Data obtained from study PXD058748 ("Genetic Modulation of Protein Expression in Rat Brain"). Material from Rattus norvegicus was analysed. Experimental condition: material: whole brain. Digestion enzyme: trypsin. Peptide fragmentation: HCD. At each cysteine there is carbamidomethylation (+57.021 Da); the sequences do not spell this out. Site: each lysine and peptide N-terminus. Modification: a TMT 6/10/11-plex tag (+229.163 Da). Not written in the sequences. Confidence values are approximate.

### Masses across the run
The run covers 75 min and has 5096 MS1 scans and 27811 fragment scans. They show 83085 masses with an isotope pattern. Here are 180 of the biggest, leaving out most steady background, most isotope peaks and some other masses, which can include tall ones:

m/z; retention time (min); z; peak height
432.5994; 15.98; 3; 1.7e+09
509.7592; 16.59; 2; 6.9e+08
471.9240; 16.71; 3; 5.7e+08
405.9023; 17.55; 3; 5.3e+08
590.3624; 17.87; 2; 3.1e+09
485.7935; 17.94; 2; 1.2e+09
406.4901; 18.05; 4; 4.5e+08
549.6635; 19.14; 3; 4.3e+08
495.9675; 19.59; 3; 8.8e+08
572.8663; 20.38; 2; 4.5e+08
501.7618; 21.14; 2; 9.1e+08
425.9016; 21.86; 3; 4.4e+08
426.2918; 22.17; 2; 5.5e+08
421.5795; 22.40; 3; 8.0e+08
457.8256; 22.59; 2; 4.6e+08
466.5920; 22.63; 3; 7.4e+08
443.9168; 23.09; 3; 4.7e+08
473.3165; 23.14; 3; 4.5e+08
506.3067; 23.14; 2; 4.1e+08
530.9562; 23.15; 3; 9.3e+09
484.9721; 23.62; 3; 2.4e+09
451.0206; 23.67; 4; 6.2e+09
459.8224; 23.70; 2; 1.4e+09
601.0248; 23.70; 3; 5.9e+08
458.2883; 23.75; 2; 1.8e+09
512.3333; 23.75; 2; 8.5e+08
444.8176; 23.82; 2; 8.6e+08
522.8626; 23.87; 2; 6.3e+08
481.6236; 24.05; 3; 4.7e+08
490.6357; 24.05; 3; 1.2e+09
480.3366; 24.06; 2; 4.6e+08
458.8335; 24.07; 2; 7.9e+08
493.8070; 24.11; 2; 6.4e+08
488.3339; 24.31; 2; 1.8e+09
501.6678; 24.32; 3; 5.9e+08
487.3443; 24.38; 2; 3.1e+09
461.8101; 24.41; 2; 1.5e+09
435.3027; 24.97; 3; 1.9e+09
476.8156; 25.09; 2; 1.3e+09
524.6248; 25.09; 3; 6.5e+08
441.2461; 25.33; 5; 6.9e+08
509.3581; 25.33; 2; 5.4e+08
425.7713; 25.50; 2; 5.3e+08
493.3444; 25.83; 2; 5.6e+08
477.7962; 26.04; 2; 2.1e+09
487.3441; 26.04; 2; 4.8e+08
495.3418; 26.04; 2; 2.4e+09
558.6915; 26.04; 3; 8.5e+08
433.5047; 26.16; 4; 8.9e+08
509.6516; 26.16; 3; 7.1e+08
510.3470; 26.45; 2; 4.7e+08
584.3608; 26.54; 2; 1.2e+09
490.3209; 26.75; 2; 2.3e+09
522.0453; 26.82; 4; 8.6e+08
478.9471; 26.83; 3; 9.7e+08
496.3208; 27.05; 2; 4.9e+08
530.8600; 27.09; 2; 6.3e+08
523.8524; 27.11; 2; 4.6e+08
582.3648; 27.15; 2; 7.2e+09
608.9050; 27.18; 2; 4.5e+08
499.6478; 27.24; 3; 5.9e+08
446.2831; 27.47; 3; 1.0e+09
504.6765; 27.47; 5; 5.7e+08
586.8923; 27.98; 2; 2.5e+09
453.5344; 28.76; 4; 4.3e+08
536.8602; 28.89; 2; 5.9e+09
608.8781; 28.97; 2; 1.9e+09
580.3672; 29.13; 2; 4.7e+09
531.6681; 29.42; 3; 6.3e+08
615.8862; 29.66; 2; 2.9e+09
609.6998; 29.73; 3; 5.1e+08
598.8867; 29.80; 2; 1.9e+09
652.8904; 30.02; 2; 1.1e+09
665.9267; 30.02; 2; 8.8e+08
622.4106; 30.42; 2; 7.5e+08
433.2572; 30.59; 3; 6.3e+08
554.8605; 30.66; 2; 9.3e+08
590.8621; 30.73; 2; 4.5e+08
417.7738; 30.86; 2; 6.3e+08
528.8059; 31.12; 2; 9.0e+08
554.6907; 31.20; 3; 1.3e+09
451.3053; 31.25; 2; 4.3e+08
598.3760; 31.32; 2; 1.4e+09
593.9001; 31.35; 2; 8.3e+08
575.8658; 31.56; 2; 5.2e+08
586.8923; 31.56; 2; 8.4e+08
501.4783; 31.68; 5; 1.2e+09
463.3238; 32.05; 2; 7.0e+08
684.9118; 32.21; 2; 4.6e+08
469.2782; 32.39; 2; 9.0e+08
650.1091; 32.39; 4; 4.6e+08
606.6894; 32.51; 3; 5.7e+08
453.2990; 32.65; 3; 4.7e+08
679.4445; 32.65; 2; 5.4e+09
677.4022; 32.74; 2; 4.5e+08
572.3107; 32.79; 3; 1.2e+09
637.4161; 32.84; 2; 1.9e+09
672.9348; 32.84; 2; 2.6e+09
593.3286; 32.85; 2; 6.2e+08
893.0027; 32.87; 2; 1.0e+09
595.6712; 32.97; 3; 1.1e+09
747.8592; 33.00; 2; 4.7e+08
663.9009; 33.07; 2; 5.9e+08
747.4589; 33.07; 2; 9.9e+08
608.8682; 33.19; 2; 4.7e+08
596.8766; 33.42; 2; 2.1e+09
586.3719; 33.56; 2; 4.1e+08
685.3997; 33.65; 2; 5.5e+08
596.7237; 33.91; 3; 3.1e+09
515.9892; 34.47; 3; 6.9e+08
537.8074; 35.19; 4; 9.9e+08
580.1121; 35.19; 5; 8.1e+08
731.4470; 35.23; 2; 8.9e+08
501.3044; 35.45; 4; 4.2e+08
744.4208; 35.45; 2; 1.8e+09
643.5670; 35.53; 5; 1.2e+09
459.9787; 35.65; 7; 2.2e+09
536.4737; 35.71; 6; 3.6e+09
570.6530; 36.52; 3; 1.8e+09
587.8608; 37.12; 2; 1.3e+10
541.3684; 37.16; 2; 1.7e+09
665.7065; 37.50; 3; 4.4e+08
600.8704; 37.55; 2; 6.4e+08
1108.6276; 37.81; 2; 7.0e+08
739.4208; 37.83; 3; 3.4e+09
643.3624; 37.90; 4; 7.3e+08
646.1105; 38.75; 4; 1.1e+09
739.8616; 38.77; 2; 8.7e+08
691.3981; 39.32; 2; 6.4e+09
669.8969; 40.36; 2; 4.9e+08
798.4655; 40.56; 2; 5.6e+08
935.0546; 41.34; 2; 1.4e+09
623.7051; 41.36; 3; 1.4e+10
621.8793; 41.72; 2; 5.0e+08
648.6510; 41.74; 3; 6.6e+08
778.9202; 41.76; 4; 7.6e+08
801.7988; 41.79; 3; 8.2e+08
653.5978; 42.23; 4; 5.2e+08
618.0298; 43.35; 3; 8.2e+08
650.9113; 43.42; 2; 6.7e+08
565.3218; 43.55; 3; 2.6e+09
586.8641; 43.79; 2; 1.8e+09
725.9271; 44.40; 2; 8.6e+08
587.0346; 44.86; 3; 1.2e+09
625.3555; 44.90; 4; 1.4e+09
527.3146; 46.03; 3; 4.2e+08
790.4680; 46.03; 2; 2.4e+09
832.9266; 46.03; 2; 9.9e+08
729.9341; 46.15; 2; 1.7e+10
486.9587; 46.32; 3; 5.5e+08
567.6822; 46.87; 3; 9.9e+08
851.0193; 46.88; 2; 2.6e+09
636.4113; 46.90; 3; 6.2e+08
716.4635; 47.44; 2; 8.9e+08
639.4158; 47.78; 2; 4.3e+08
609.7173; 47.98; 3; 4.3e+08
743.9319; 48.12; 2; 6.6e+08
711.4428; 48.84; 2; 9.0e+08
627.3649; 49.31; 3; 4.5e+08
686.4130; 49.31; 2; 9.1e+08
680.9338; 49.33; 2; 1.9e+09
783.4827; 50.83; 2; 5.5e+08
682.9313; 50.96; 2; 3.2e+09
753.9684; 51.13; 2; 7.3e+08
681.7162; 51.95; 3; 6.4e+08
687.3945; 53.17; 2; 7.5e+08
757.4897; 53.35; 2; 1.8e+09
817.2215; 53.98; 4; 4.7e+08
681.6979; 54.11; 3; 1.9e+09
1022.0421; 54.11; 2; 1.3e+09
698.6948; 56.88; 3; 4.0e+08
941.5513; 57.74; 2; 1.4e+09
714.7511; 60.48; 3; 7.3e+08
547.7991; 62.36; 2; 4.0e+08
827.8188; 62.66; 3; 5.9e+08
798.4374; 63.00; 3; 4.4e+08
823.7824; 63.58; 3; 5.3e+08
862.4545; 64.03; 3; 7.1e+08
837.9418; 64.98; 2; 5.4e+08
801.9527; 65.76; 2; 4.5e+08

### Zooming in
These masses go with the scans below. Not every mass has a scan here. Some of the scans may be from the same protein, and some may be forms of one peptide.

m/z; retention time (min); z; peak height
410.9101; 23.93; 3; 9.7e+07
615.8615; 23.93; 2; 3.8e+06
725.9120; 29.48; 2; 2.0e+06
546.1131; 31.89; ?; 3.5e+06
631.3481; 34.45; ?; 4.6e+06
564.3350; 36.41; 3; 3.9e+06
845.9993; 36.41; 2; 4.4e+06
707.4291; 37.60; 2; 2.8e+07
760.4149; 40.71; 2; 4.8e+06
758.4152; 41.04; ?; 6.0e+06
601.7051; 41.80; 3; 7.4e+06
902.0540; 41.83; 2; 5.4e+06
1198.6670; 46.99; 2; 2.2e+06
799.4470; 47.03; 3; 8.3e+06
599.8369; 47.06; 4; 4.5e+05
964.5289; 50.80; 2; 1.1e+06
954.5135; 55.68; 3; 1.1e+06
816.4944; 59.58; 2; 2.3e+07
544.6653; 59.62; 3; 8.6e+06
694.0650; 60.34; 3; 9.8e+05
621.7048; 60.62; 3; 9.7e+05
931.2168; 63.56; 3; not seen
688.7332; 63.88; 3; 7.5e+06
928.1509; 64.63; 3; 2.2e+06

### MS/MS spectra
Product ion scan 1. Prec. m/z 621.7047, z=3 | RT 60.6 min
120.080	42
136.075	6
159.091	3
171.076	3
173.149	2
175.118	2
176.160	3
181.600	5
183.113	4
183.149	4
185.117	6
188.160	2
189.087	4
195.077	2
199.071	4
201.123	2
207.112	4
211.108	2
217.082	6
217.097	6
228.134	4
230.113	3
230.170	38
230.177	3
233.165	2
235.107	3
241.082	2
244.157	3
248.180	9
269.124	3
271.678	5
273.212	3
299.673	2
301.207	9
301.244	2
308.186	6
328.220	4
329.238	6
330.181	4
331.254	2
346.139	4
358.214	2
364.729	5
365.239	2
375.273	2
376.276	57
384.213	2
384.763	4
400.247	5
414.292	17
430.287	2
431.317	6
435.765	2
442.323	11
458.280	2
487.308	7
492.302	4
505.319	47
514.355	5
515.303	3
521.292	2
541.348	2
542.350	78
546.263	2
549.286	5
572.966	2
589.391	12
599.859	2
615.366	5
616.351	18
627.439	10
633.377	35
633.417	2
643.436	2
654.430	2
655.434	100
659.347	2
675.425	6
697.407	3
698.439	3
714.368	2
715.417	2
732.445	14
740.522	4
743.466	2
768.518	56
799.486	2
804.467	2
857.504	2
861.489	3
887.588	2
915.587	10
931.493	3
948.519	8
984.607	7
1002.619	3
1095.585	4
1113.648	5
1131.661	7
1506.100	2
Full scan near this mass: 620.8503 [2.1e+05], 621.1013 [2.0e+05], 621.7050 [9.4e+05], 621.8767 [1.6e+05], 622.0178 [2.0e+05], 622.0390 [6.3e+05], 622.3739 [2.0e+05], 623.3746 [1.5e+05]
Best hit: ALQLLFSEVQEK (99%)
From: Kinesin-like protein (Kifc3, A0A8I5ZSI9)
Annotated peaks: [(120.080, "imm(F)"), (189.087, "int SE-CO"), (199.071, "int SE-H2O"), (207.112, "int FS-CO"), (217.082, "int SE"), (217.097, "int FS-H2O"), (228.134, "int VQ"), (230.170, "whole tag"), (235.107, "int FS"), (244.157, "y2-H2O^2"), (273.212, "a1"), (301.207, "b1"), (308.186, "y3-H2O^2"), (358.214, "y4-NH3^2"), (376.276, "y1"), (414.292, "b2"), (487.308, "y2-H2O"), (505.319, "y2"), (514.355, "a3"), (542.350, "b3"), (615.366, "y3-H2O"), (616.351, "y3-NH3"), (627.439, "a4"), (633.377, "y3"), (655.434, "b4"), (715.417, "y4-NH3"), (732.445, "y4"), (740.522, "a5"), (768.518, "b5"), (861.489, "y5"), (887.588, "a6"), (915.587, "b6"), (931.493, "y6-NH3"), (948.519, "y6"), (984.607, "b7-H2O"), (1002.619, "b7"), (1095.585, "y7"), (1113.648, "b8-H2O"), (1131.661, "b8")]

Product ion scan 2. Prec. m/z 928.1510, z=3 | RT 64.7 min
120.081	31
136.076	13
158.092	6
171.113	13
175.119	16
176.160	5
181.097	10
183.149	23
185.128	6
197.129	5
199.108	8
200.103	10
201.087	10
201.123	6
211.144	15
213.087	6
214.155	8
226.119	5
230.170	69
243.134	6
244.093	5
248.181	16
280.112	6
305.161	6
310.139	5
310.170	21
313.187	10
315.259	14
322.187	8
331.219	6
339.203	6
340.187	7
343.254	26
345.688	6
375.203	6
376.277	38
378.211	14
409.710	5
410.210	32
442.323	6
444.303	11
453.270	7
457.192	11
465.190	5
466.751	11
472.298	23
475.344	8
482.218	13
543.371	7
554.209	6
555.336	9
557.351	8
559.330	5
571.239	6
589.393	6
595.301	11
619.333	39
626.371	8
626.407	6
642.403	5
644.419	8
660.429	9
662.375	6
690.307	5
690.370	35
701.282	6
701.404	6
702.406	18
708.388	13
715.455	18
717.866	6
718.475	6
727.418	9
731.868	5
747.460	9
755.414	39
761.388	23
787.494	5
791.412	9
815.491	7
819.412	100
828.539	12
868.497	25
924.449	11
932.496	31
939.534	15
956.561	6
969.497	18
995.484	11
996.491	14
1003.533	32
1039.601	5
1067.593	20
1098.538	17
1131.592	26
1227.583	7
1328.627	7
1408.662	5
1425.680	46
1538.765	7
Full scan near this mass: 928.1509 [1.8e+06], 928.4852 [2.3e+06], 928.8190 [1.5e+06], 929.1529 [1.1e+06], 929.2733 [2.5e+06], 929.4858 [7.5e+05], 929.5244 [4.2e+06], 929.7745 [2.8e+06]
Best hit: IEM(+15.99)AELAQILPTEENFLLCFR (99%)
From: Calretinin (Calb2, P47728)
Annotated peaks: [(120.081, "imm(F)"), (158.092, "y1-NH3"), (171.113, "int PT-CO"), (175.119, "y1"), (181.097, "int PT-H2O"), (183.149, "int LP-CO"), (185.128, "int LA"), (199.108, "int PT"), (200.103, "int AQ"), (201.087, "int AE"), (211.144, "int LP"), (230.170, "whole tag"), (243.134, "int EL"), (244.093, "int EN"), (305.161, "y2-NH3"), (313.187, "int LAQ"), (315.259, "a1"), (322.187, "y2"), (343.254, "b1"), (375.203, "int NFL"), (444.303, "a2"), (457.192, "int PTEE"), (465.190, "y3-NH3"), (472.298, "b2"), (482.218, "y3"), (555.336, "b3-CH4SO"), (571.239, "int PTEEN"), (595.301, "y4"), (619.333, "b3"), (626.371, "b4-CH4SO"), (662.375, "a4"), (690.370, "b4"), (708.388, "y5"), (755.414, "b5-CH4SO"), (791.412, "a5"), (819.412, "b5"), (868.497, "b6-CH4SO"), (932.496, "b6"), (939.534, "b7-CH4SO"), (969.497, "y7"), (1003.533, "b7"), (1067.593, "b8-CH4SO"), (1098.538, "y8"), (1131.592, "b8"), (1227.583, "y9"), (1328.627, "y10"), (1408.662, "y11-NH3"), (1425.680, "y11"), (1538.765, "y12")]

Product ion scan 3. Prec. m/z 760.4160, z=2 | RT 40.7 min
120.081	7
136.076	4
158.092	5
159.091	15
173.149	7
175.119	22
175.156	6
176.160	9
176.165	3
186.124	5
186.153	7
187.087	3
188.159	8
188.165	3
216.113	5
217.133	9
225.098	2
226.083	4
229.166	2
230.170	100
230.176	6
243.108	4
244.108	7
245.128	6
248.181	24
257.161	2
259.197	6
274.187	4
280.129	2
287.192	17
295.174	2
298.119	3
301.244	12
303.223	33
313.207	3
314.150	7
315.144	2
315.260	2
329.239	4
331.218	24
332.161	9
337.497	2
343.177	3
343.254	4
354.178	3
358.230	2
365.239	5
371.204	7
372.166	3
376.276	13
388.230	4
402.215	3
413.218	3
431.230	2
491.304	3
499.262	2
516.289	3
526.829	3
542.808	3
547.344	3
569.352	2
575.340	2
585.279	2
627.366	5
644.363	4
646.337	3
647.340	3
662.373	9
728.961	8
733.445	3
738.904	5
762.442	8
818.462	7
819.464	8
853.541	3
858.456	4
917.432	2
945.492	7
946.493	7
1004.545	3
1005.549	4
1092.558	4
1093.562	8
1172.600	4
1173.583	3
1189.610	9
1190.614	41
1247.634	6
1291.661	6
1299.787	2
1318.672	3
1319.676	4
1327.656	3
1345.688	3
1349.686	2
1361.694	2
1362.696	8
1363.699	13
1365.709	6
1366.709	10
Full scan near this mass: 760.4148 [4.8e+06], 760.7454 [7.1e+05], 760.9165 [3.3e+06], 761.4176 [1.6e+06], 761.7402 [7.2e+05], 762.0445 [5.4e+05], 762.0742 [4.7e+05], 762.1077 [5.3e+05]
Best hit: TPFSVGWQNVR (99%)
From: Contactin-3 (Cntn3, Q62682)
Annotated peaks: [(120.081, "imm(F)"), (158.092, "y1-NH3"), (159.091, "imm(W)"), (175.119, "y1"), (230.170, "whole tag"), (257.161, "y2-NH3"), (274.187, "y2"), (303.223, "a1"), (314.150, "int PFS-H2O"), (331.218, "b1"), (332.161, "int PFS"), (343.177, "y5-NH3^2"), (371.204, "y3-NH3"), (372.166, "int GWQ"), (388.230, "y3"), (431.230, "int PFSV"), (499.262, "y4-NH3"), (516.289, "y4"), (547.344, "a3"), (575.340, "b3"), (644.363, "b4-H2O"), (662.373, "b4"), (818.462, "b6"), (858.456, "y7"), (945.492, "y8"), (946.493, "y8 13C"), (1004.545, "b7"), (1005.549, "b7 13C"), (1092.558, "y9"), (1189.610, "y10")]

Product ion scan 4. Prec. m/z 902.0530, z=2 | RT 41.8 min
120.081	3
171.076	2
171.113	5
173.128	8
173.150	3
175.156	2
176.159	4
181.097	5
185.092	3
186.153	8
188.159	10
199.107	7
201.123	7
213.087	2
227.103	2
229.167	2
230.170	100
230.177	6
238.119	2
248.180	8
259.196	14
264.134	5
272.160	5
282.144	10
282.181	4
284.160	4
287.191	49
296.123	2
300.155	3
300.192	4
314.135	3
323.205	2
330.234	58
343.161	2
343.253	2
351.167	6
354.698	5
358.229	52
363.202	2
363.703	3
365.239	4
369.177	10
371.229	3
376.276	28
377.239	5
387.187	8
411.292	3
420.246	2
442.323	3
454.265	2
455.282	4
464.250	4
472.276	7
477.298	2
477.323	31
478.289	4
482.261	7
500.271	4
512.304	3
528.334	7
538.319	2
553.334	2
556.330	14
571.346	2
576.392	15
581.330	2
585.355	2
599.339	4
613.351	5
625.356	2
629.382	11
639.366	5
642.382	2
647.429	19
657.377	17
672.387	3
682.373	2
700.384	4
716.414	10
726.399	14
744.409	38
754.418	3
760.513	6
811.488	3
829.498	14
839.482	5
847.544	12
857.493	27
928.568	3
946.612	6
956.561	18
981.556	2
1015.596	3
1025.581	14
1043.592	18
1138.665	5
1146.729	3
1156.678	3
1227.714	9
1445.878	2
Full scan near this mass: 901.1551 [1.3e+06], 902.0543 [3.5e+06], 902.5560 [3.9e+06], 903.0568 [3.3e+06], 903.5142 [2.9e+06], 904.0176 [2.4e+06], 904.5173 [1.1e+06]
Best hit: GAPTTSLVSIAVTK (99%)
From: Alpha-aminoadipic semialdehyde dehydrogenase (Aldh7a1, Q64057)
Annotated peaks: [(171.113, "int AV"), (173.128, "int SL-CO"), (181.097, "int PT-H2O"), (199.107, "int PT"), (201.123, "int SL"), (230.170, "whole tag"), (259.196, "a1"), (272.160, "int SIA"), (282.144, "int PTT-H2O"), (282.181, "int SLV-H2O"), (287.191, "b1"), (300.155, "int PTT"), (300.192, "int SLV"), (330.234, "a2"), (358.229, "b2"), (371.229, "int VSIA"), (376.276, "y1"), (387.187, "int PTTS"), (455.282, "b3"), (477.323, "y2"), (500.271, "int PTTSL"), (528.334, "a4"), (538.319, "b4-H2O"), (556.330, "b4"), (576.392, "y3"), (599.339, "int PTTSLV"), (629.382, "a5"), (639.366, "b5-H2O"), (647.429, "y4"), (657.377, "b5"), (716.414, "a6"), (726.399, "b6-H2O"), (744.409, "b6"), (760.513, "y5"), (829.498, "a7"), (839.482, "b7-H2O"), (847.544, "y6"), (857.493, "b7"), (928.568, "a8"), (946.612, "y7"), (956.561, "b8"), (1015.596, "a9"), (1025.581, "b9-H2O"), (1043.592, "b9"), (1138.665, "b10-H2O"), (1146.729, "y9"), (1156.678, "b10"), (1227.714, "b11"), (1445.878, "y12")]

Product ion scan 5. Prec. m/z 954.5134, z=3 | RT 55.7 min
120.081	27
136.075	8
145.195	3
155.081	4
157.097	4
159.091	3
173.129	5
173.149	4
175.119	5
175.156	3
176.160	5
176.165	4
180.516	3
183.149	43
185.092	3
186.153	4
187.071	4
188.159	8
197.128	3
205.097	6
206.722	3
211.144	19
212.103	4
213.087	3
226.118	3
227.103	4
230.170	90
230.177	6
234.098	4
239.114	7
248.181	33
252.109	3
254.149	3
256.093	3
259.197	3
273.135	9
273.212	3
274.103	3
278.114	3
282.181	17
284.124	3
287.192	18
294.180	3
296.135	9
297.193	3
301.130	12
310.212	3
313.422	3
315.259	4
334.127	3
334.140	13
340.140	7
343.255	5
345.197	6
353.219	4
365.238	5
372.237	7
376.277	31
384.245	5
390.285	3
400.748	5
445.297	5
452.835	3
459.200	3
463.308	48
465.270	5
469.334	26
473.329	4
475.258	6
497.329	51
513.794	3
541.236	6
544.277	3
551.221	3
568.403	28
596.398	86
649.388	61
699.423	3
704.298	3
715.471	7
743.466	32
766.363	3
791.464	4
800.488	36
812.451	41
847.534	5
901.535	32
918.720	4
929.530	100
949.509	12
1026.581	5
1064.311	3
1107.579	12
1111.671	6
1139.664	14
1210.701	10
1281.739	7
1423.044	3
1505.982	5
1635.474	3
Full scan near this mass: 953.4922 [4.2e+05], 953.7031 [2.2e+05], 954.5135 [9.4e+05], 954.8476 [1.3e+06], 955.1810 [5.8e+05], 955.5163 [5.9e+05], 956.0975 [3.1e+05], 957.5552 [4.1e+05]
Best hit: GPLVFGEPIAASLGTDGTHYWSK (99%)
From: Dihydropyrimidinase-related protein 1 (Crmp1, Q62950)
Annotated peaks: [(120.081, "imm(F)"), (136.075, "imm(Y)"), (159.091, "imm(W)"), (183.149, "int PL-CO"), (187.071, "int GE"), (205.097, "int FG"), (211.144, "int PL"), (227.103, "int EP"), (230.170, "whole tag"), (239.114, "int TH"), (256.093, "int GTD-H2O"), (259.197, "a1"), (273.135, "int HY-CO"), (274.103, "int GTD"), (282.181, "int PIA"), (284.124, "int GEP"), (287.192, "b1"), (296.135, "int GTH"), (301.130, "int HY"), (310.212, "int PLV"), (334.140, "int FGE"), (353.219, "int PIAA"), (376.277, "y1"), (384.245, "b2"), (445.297, "y2-H2O"), (459.200, "int GTHY"), (463.308, "y2"), (469.334, "a3"), (475.258, "y5^2"), (497.329, "b3"), (568.403, "a4"), (596.398, "b4"), (649.388, "y3"), (715.471, "a5"), (743.466, "b5"), (800.488, "b6"), (812.451, "y4"), (901.535, "a7"), (929.530, "b7"), (949.509, "y5"), (1026.581, "b8"), (1107.579, "y7"), (1111.671, "a9"), (1139.664, "b9"), (1210.701, "b10"), (1281.739, "b11")]

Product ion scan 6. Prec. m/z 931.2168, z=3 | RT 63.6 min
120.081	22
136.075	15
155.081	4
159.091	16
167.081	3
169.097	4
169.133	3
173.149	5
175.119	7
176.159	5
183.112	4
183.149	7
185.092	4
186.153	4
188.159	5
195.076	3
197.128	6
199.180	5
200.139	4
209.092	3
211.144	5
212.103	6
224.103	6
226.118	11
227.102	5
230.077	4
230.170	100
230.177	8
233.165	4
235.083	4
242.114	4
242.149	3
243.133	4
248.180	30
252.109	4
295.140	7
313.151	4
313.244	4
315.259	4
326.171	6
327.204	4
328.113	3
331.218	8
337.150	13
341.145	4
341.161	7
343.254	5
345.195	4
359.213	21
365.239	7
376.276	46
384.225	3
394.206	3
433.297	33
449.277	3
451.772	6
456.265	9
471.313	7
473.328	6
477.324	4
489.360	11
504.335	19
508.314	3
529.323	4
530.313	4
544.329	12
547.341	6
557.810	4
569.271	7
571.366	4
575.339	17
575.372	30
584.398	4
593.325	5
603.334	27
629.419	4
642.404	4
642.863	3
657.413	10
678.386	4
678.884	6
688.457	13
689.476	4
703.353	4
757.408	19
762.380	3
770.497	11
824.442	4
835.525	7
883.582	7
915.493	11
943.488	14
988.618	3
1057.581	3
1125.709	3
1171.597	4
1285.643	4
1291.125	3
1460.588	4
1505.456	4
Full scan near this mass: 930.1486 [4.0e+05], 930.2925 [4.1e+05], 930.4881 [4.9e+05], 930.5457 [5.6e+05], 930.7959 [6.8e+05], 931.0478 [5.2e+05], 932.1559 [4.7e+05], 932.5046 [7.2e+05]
Best hit: SINILILEAIENHNLADTVLK (90%)
From: Mitogen-activated protein kinase kinase kinase 10 (Map3k10, D3ZG83)
Annotated peaks: [(230.170, "whole tag"), (376.276, "y1"), (489.360, "y2"), (544.329, "b3"), (629.419, "a4"), (657.413, "b4"), (689.476, "y4"), (770.497, "b5"), (883.582, "b6"), (988.618, "y7"), (1125.709, "b8")]

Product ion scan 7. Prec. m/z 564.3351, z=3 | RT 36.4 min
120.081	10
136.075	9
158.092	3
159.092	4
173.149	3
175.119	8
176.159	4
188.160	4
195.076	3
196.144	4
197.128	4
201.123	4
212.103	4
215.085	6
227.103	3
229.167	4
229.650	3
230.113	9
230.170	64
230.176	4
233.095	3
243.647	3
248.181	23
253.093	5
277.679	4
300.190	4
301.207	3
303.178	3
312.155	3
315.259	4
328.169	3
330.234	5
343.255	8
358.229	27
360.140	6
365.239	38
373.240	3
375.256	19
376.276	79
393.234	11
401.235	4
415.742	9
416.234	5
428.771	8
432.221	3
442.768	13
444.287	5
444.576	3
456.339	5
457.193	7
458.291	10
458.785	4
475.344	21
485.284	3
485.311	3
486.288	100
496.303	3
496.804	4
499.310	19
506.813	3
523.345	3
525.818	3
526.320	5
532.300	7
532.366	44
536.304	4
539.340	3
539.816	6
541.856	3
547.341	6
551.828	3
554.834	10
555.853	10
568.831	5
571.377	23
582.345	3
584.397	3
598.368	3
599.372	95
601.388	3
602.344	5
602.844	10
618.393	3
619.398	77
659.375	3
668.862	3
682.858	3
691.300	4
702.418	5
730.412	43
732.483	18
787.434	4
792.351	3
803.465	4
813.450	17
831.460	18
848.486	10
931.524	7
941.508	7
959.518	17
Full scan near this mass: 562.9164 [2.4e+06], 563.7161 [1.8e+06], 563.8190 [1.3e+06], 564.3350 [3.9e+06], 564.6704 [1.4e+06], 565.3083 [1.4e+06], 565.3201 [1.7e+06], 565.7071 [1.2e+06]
Best hit: QQLMTQISGVK (99%)
From: 3',5'-cyclic-AMP phosphodiesterase 4B (Pde4b, P14646)
Annotated peaks: [(201.123, "int IS"), (212.103, "int TQ-H2O"), (215.085, "int MT-H2O"), (230.113, "int TQ"), (230.170, "whole tag"), (233.095, "int MT"), (330.234, "a1"), (358.229, "b1"), (376.276, "y1"), (458.291, "a2"), (475.344, "y2"), (486.288, "b2"), (532.366, "y3"), (571.377, "a3"), (582.345, "b3-NH3"), (599.372, "b3"), (601.388, "y4-H2O"), (619.398, "y4"), (702.418, "a4"), (730.412, "b4"), (732.483, "y5"), (803.465, "a5"), (813.450, "b5-H2O"), (831.460, "b5"), (931.524, "a6"), (941.508, "b6-H2O"), (959.518, "b6")]

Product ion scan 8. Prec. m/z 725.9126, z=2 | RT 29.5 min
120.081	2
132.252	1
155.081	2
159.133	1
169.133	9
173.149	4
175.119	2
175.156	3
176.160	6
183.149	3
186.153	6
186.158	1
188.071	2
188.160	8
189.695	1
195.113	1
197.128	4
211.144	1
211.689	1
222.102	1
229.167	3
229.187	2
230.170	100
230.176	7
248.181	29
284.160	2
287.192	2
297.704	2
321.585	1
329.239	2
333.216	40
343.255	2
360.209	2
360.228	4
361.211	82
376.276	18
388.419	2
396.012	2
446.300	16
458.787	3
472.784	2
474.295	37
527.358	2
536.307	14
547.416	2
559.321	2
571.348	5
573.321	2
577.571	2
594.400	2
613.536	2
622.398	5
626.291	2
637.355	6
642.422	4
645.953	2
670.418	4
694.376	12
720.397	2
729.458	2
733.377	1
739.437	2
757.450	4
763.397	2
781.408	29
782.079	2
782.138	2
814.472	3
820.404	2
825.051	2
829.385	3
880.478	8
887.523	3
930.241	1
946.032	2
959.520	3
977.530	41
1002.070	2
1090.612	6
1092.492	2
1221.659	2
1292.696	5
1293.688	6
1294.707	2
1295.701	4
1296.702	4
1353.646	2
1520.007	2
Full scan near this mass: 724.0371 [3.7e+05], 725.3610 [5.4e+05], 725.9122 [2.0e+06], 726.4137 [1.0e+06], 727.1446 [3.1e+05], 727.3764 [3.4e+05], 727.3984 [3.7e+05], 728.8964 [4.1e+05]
Best hit: MLPVSGTCK (99%)
From: THUMP domain containing 1 (AABR07005588.1, A0ABK0LET2)
Annotated peaks: [(169.133, "int PV-CO"), (183.149, "int LP-CO"), (197.128, "int PV"), (211.144, "int LP"), (230.170, "whole tag"), (284.160, "int PVS"), (333.216, "a1"), (361.211, "b1"), (376.276, "y1"), (446.300, "a2"), (474.295, "b2"), (536.307, "y2"), (571.348, "b3"), (637.355, "y3"), (642.422, "a4"), (670.418, "b4"), (694.376, "y4"), (729.458, "a5"), (739.437, "b5-H2O"), (757.450, "b5"), (763.397, "y5-H2O"), (781.408, "y5"), (814.472, "b6"), (880.478, "y6"), (959.520, "y7-H2O"), (977.530, "y7"), (1090.612, "y8")]

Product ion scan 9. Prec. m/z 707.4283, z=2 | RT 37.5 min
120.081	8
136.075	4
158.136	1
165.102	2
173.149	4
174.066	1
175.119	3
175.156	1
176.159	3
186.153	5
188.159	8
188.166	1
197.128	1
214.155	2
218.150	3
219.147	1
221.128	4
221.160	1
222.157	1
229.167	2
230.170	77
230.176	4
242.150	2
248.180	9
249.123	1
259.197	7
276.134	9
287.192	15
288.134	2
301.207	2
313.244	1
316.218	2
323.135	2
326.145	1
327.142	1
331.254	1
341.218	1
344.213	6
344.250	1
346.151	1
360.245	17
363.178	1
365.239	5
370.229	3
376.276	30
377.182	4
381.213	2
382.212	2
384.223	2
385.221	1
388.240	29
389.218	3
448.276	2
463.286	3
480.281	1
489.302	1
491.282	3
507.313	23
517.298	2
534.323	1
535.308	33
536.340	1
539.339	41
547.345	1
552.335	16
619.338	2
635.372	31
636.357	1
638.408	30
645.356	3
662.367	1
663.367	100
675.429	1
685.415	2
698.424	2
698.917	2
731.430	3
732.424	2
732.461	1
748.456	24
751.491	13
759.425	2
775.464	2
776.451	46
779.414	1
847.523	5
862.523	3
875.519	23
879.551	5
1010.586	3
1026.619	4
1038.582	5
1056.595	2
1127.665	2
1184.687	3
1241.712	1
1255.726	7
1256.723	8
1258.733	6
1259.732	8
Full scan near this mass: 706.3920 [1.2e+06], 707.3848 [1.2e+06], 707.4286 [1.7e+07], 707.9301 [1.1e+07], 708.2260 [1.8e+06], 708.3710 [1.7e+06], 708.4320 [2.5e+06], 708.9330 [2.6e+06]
Best hit: GTFQIVYK (99%)
From: THUMP domain containing 1 (AABR07005588.1, A0ABK0LET2)
Annotated peaks: [(120.081, "imm(F)"), (136.075, "imm(Y)"), (214.155, "int QI-CO"), (221.128, "int TF-CO"), (230.170, "whole tag"), (242.150, "int QI"), (249.123, "int TF"), (259.197, "a1"), (276.134, "int FQ"), (287.192, "b1"), (341.218, "int QIV"), (360.245, "a2"), (370.229, "b2-H2O"), (376.276, "y1"), (377.182, "int TFQ"), (388.240, "b2"), (389.218, "int FQI"), (507.313, "a3"), (517.298, "b3-H2O"), (535.308, "b3"), (539.339, "y2"), (635.372, "a4"), (638.408, "y3"), (645.356, "b4-H2O"), (663.367, "b4"), (698.424, "p-H2O^2"), (698.917, "p-NH3^2"), (748.456, "a5"), (751.491, "y4"), (759.425, "b5-NH3"), (776.451, "b5"), (847.523, "a6"), (862.523, "y5-NH3"), (875.519, "b6"), (879.551, "y5"), (1010.586, "a7"), (1026.619, "y6"), (1038.582, "b7"), (1127.665, "y7")]

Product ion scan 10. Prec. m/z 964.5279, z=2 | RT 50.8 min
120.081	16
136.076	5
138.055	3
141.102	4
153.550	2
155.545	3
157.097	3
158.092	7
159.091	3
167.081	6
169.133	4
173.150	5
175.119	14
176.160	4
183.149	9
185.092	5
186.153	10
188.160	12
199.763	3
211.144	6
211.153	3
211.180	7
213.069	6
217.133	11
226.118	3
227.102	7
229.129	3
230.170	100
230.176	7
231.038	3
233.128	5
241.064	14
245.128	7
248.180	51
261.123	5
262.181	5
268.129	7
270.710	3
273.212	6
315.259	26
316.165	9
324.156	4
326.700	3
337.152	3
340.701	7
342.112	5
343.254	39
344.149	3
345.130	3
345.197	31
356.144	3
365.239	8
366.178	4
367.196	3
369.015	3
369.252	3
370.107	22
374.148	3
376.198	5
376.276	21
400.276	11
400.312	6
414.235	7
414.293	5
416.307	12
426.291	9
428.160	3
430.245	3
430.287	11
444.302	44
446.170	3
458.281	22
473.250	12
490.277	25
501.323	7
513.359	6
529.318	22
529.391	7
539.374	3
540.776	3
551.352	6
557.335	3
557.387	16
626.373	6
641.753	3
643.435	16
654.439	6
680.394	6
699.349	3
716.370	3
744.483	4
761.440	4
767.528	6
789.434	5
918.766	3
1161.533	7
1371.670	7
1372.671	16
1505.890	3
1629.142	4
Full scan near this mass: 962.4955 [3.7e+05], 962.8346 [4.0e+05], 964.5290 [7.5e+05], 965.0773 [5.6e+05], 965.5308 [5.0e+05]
Best hit: LTLPIPSTCPEPFAR (85%)
From: Mitogen-activated protein kinase kinase kinase 10 (Map3k10, D3ZG83)
Annotated peaks: [(120.081, "imm(F)"), (158.092, "y1-NH3"), (175.119, "y1"), (229.129, "y2-NH3"), (230.170, "whole tag"), (315.259, "a1"), (316.165, "int PFA"), (324.156, "int PEP"), (343.254, "b1"), (376.198, "y3-NH3"), (416.307, "a2"), (426.291, "b2-H2O"), (444.302, "b2"), (446.170, "int PSTC"), (473.250, "y4-NH3"), (490.277, "y4"), (529.391, "a3"), (539.374, "b3-H2O"), (557.387, "b3"), (654.439, "b4"), (699.349, "y6-NH3"), (716.370, "y6"), (767.528, "b5"), (1161.533, "y10"), (1371.670, "y12")]

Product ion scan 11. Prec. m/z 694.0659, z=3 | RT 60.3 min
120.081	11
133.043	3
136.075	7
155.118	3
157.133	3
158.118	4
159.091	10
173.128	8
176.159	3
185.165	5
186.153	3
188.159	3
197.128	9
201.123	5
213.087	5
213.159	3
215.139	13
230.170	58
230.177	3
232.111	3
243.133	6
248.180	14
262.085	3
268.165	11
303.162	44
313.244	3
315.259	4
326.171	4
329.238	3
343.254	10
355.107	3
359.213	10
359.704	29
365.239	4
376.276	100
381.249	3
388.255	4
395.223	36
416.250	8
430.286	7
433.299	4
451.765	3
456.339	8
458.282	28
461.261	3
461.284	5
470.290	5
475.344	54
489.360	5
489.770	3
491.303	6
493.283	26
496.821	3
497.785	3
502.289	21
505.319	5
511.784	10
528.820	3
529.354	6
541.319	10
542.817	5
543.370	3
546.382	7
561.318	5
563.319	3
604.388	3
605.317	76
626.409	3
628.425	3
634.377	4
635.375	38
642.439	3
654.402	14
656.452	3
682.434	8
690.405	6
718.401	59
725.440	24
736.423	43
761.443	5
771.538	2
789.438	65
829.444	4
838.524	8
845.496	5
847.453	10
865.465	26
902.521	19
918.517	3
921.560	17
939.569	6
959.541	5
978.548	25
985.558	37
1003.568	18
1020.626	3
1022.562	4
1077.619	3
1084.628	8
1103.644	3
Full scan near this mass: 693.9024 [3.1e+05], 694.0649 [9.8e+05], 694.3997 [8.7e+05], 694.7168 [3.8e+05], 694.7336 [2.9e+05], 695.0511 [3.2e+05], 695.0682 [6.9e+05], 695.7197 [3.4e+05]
Best hit: EVM(+15.99)LALTVLETCVK (99%)
From: Target of myb1 homolog (Chicken) (Tom1, Q5XI21)
Annotated peaks: [(133.043, "imm(C(cam))"), (173.128, "int TV-CO"), (185.165, "int VL-CO"), (197.128, "int LT-H2O"), (201.123, "int TV"), (213.159, "int VL"), (215.139, "int LT"), (230.170, "whole tag"), (243.133, "int LE"), (262.085, "int TC"), (359.213, "b1"), (376.276, "y1"), (430.286, "a2"), (458.282, "b2"), (475.344, "y2"), (541.319, "b3-CH4SO"), (605.317, "b3"), (635.375, "y3"), (654.402, "b4-CH4SO"), (690.405, "a4"), (718.401, "b4"), (725.440, "b5-CH4SO"), (736.423, "y4"), (761.443, "a5"), (789.438, "b5"), (838.524, "b6-CH4SO"), (847.453, "y5-H2O"), (865.465, "y5"), (902.521, "b6"), (939.569, "b7-CH4SO"), (978.548, "y6"), (985.558, "b7-H2O"), (1003.568, "b7"), (1077.619, "y7"), (1084.628, "b8-H2O")]

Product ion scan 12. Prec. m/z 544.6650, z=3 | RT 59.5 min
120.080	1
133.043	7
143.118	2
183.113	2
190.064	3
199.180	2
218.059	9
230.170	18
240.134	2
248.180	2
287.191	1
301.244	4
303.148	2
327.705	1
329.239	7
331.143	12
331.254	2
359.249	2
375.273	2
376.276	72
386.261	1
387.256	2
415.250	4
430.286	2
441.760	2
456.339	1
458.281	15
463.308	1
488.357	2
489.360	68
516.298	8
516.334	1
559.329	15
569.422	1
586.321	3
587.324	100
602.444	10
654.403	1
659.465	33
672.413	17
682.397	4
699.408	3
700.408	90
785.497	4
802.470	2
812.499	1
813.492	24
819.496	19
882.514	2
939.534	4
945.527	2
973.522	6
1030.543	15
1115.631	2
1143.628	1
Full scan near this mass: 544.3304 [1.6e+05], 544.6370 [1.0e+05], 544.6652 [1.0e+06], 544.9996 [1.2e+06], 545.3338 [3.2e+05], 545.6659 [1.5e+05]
Best hit: VEEIICGLIK (99%)
From: 5'-nucleotidase (Nt5c3a, A6K120)
Annotated peaks: [(133.043, "imm(C(cam))"), (190.064, "int CG-CO"), (218.059, "int CG"), (230.170, "whole tag"), (301.244, "a1"), (329.239, "b1"), (331.143, "int ICG"), (359.249, "y1-NH3"), (376.276, "y1"), (430.286, "a2"), (458.281, "b2"), (489.360, "y2"), (559.329, "a3"), (587.324, "b3"), (602.444, "y3"), (659.465, "y4"), (672.413, "a4"), (682.397, "b4-H2O"), (700.408, "b4"), (785.497, "a5"), (802.470, "y5-NH3"), (813.492, "b5"), (819.496, "y5"), (945.527, "a6"), (973.522, "b6"), (1030.543, "b7"), (1115.631, "a8"), (1143.628, "b8")]

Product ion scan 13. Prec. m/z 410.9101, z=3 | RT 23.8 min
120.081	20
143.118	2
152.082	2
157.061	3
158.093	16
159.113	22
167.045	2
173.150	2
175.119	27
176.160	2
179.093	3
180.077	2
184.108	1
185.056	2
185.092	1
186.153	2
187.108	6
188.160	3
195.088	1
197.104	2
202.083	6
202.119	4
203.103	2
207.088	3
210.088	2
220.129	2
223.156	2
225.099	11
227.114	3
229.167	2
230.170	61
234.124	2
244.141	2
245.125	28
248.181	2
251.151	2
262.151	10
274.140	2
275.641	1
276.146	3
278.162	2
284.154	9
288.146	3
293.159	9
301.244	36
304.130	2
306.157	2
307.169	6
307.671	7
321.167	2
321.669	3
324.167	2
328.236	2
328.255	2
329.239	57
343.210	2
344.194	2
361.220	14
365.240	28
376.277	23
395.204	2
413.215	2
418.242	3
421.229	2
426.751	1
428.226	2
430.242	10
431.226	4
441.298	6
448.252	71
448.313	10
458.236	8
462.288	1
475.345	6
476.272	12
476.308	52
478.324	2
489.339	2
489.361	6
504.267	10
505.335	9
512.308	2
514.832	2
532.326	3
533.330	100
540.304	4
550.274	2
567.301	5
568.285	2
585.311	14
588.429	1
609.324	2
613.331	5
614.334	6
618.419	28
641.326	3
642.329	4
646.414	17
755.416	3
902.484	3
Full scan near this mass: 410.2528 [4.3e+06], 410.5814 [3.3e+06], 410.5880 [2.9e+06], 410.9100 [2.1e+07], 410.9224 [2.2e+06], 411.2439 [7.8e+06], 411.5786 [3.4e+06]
Best hit: VFGLHSVSR (99%)
From: Dihydropyrimidinase-related protein 1 (Crmp1, Q62950)
Annotated peaks: [(120.081, "imm(F)"), (158.093, "y1-NH3"), (159.113, "int SV-CO"), (175.119, "y1"), (187.108, "int SV"), (197.104, "int HS-CO"), (207.088, "int HS-H2O"), (223.156, "int LH-CO"), (225.099, "int HS"), (230.170, "whole tag"), (244.141, "y2-H2O"), (245.125, "y2-NH3"), (251.151, "int LH"), (262.151, "y2"), (274.140, "int SVS"), (284.154, "y5-H2O^2"), (293.159, "y5^2"), (301.244, "a1"), (306.157, "int HSV-H2O"), (324.167, "int HSV"), (329.239, "b1"), (343.210, "y3-H2O"), (344.194, "y3-NH3"), (361.220, "y3"), (395.204, "int GLHS"), (426.751, "b6-H2O^2"), (430.242, "y4-H2O"), (431.226, "y4-NH3"), (448.252, "y4"), (448.313, "a2"), (476.308, "b2"), (505.335, "a3"), (533.330, "b3"), (567.301, "y5-H2O"), (568.285, "y5-NH3"), (585.311, "y5"), (618.419, "a4"), (646.414, "b4"), (755.416, "y7"), (902.484, "y8")]

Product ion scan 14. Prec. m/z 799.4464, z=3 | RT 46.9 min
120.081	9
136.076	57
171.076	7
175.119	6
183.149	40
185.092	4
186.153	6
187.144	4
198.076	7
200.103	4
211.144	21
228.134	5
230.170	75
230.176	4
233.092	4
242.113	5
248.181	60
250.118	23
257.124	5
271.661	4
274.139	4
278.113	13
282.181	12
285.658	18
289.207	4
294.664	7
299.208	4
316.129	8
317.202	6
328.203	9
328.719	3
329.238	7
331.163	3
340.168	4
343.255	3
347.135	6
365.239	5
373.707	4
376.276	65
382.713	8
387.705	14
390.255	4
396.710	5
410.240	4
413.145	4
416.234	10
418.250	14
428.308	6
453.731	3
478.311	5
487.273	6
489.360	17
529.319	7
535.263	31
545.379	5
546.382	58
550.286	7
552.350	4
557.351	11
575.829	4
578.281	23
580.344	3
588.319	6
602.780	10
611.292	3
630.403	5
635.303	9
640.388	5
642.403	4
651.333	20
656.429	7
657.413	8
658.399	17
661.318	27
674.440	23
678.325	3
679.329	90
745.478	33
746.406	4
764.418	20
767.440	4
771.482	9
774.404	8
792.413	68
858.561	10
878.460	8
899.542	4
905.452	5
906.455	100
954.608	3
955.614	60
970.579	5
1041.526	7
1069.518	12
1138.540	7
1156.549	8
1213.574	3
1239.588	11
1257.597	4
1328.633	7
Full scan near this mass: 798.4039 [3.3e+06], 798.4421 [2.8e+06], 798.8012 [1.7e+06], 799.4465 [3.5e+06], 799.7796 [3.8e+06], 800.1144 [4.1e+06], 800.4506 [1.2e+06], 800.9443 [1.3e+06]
Best hit: STCTINYSTALPLAQGIK (99%)
From: Alpha-aminoadipic semialdehyde dehydrogenase (Aldh7a1, Q64057)
Annotated peaks: [(136.076, "imm(Y)"), (183.149, "int LP-CO"), (200.103, "int AQ"), (211.144, "int LP"), (228.134, "int IN"), (230.170, "whole tag"), (250.118, "int NY-CO"), (257.124, "int AQG"), (278.113, "int NY"), (282.181, "int ALP"), (289.207, "a1"), (317.202, "b1"), (376.276, "y1"), (390.255, "a2"), (410.240, "int PLAQ"), (418.250, "b2"), (478.311, "y7^2"), (489.360, "y2"), (546.382, "y3"), (550.286, "a3"), (578.281, "b3"), (580.344, "int PLAQGI"), (651.333, "a4"), (656.429, "y4-H2O"), (657.413, "y4-NH3"), (661.318, "b4-H2O"), (674.440, "y4"), (679.329, "b4"), (745.478, "y5"), (764.418, "a5"), (774.404, "b5-H2O"), (792.413, "b5"), (858.561, "y6"), (878.460, "a6"), (906.455, "b6"), (955.614, "y7"), (1041.526, "a7"), (1069.518, "b7"), (1138.540, "b8-H2O"), (1156.549, "b8"), (1239.588, "b9-H2O"), (1257.597, "b9"), (1328.633, "b10")]

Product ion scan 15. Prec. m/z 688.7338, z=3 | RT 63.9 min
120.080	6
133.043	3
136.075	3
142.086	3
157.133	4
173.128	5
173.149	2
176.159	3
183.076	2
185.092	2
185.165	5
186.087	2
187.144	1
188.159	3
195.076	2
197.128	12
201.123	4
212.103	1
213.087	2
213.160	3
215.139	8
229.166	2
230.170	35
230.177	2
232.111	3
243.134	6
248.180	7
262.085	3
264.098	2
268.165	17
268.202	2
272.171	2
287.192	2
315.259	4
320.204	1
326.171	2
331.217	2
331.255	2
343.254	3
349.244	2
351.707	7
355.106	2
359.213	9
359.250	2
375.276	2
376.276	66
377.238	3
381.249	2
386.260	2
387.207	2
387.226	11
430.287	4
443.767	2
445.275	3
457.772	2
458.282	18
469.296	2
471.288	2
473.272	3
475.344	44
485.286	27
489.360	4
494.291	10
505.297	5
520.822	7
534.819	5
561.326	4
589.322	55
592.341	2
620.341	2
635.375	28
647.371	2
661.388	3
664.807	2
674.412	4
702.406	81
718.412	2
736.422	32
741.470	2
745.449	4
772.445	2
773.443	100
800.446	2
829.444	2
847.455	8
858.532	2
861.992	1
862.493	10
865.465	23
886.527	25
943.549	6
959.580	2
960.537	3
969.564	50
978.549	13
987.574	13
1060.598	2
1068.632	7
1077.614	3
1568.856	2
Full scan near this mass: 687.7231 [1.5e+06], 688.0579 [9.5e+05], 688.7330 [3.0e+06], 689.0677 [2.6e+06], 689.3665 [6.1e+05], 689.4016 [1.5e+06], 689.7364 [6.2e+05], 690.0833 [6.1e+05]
Against scan 11, the neutral mass is about 16.00 Da lighter. The peaks in common include scan 11's b2, y1, y2, y3, y4, y5, y6 and y7. Moved by the same mass: scan 11's b3 to 589.322, b4 to 702.406, b5 to 773.443, b6 to 886.527, b7 to 987.574.
Best hit: EVMLALTVLETCVK (99%)
From: Target of myb1 homolog (Chicken) (Tom1, Q5XI21)
Annotated peaks: [(133.043, "imm(C(cam))"), (173.128, "int TV-CO"), (185.165, "int VL-CO"), (187.144, "int LT-CO"), (197.128, "int LT-H2O"), (201.123, "int TV"), (213.160, "int VL"), (215.139, "int LT"), (230.170, "whole tag"), (243.134, "int LE"), (262.085, "int TC"), (331.217, "a1"), (359.213, "b1"), (359.250, "y1-NH3"), (376.276, "y1"), (430.287, "a2"), (458.282, "b2"), (475.344, "y2"), (561.326, "a3"), (589.322, "b3"), (635.375, "y3"), (674.412, "a4"), (702.406, "b4"), (718.412, "y4-H2O"), (736.422, "y4"), (745.449, "a5"), (773.443, "b5"), (847.455, "y5-H2O"), (858.532, "a6"), (865.465, "y5"), (886.527, "b6"), (959.580, "a7"), (960.537, "y6-H2O"), (969.564, "b7-H2O"), (978.549, "y6"), (987.574, "b7"), (1060.598, "y7-NH3"), (1068.632, "b8-H2O"), (1077.614, "y7")]

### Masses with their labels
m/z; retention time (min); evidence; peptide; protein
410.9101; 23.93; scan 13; VFGLHSVSR; Crmp1
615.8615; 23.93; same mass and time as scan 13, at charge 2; VFGLHSVSR; Crmp1
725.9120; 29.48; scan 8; MLPVSGTCK; THUMP domain containing 1 (A0ABK0LET2)
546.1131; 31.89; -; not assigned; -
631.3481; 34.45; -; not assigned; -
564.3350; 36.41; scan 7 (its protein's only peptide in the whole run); QQLMTQISGVK; Pde4b (rests on one peptide)
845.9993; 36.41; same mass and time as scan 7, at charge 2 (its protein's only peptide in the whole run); QQLMTQISGVK; Pde4b (rests on one peptide)
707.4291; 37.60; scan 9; GTFQIVYK; THUMP domain containing 1 (A0ABK0LET2)
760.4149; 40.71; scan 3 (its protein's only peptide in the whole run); TPFSVGWQNVR; Cntn3 (rests on one peptide)
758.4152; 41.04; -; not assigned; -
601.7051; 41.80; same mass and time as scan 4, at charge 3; GAPTTSLVSIAVTK; Aldh7a1
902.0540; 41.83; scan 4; GAPTTSLVSIAVTK; Aldh7a1
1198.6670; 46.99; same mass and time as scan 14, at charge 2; STCTINYSTALPLAQGIK; Aldh7a1
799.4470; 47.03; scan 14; STCTINYSTALPLAQGIK; Aldh7a1
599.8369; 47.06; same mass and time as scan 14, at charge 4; STCTINYSTALPLAQGIK; Aldh7a1
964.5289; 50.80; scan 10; LTLPIPSTCPEPFAR; Map3k10
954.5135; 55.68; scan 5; GPLVFGEPIAASLGTDGTHYWSK; Crmp1
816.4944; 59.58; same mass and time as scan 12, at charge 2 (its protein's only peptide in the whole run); VEEIICGLIK; Nt5c3a (rests on one peptide)
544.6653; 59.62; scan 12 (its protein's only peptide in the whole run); VEEIICGLIK; Nt5c3a (rests on one peptide)
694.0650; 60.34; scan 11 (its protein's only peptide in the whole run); EVM(+15.99)LALTVLETCVK; Tom1 (rests on one peptide)
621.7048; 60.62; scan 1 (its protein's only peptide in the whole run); ALQLLFSEVQEK; Kifc3 (rests on one peptide)
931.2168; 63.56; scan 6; SINILILEAIENHNLADTVLK; Map3k10
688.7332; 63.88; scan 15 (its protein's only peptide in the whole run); EVMLALTVLETCVK; Tom1 (rests on one peptide)
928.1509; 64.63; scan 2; IEM(+15.99)AELAQILPTEENFLLCFR; Calb2

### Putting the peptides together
- Scans 4 and 14: 2 peptides of Alpha-aminoadipic semialdehyde dehydrogenase (Aldh7a1, Q64057). These scans cover residues 219-232 and 520-537 of its 539 residues.
- Scans 5 and 13: 2 peptides of Dihydropyrimidinase-related protein 1 (Crmp1, Q62950). These scans cover residues 271-293 and 488-496 of its 572 residues.
- Scans 6 and 10: 2 peptides of Mitogen-activated protein kinase kinase kinase 10 (Map3k10, D3ZG83). These scans cover residues 225-245 and 320-334 of its 940 residues.
- Scans 8 and 9: 2 peptides of THUMP domain containing 1 (AABR07005588.1, A0ABK0LET2). These scans cover residues 162-170 and 194-201 of its 354 residues.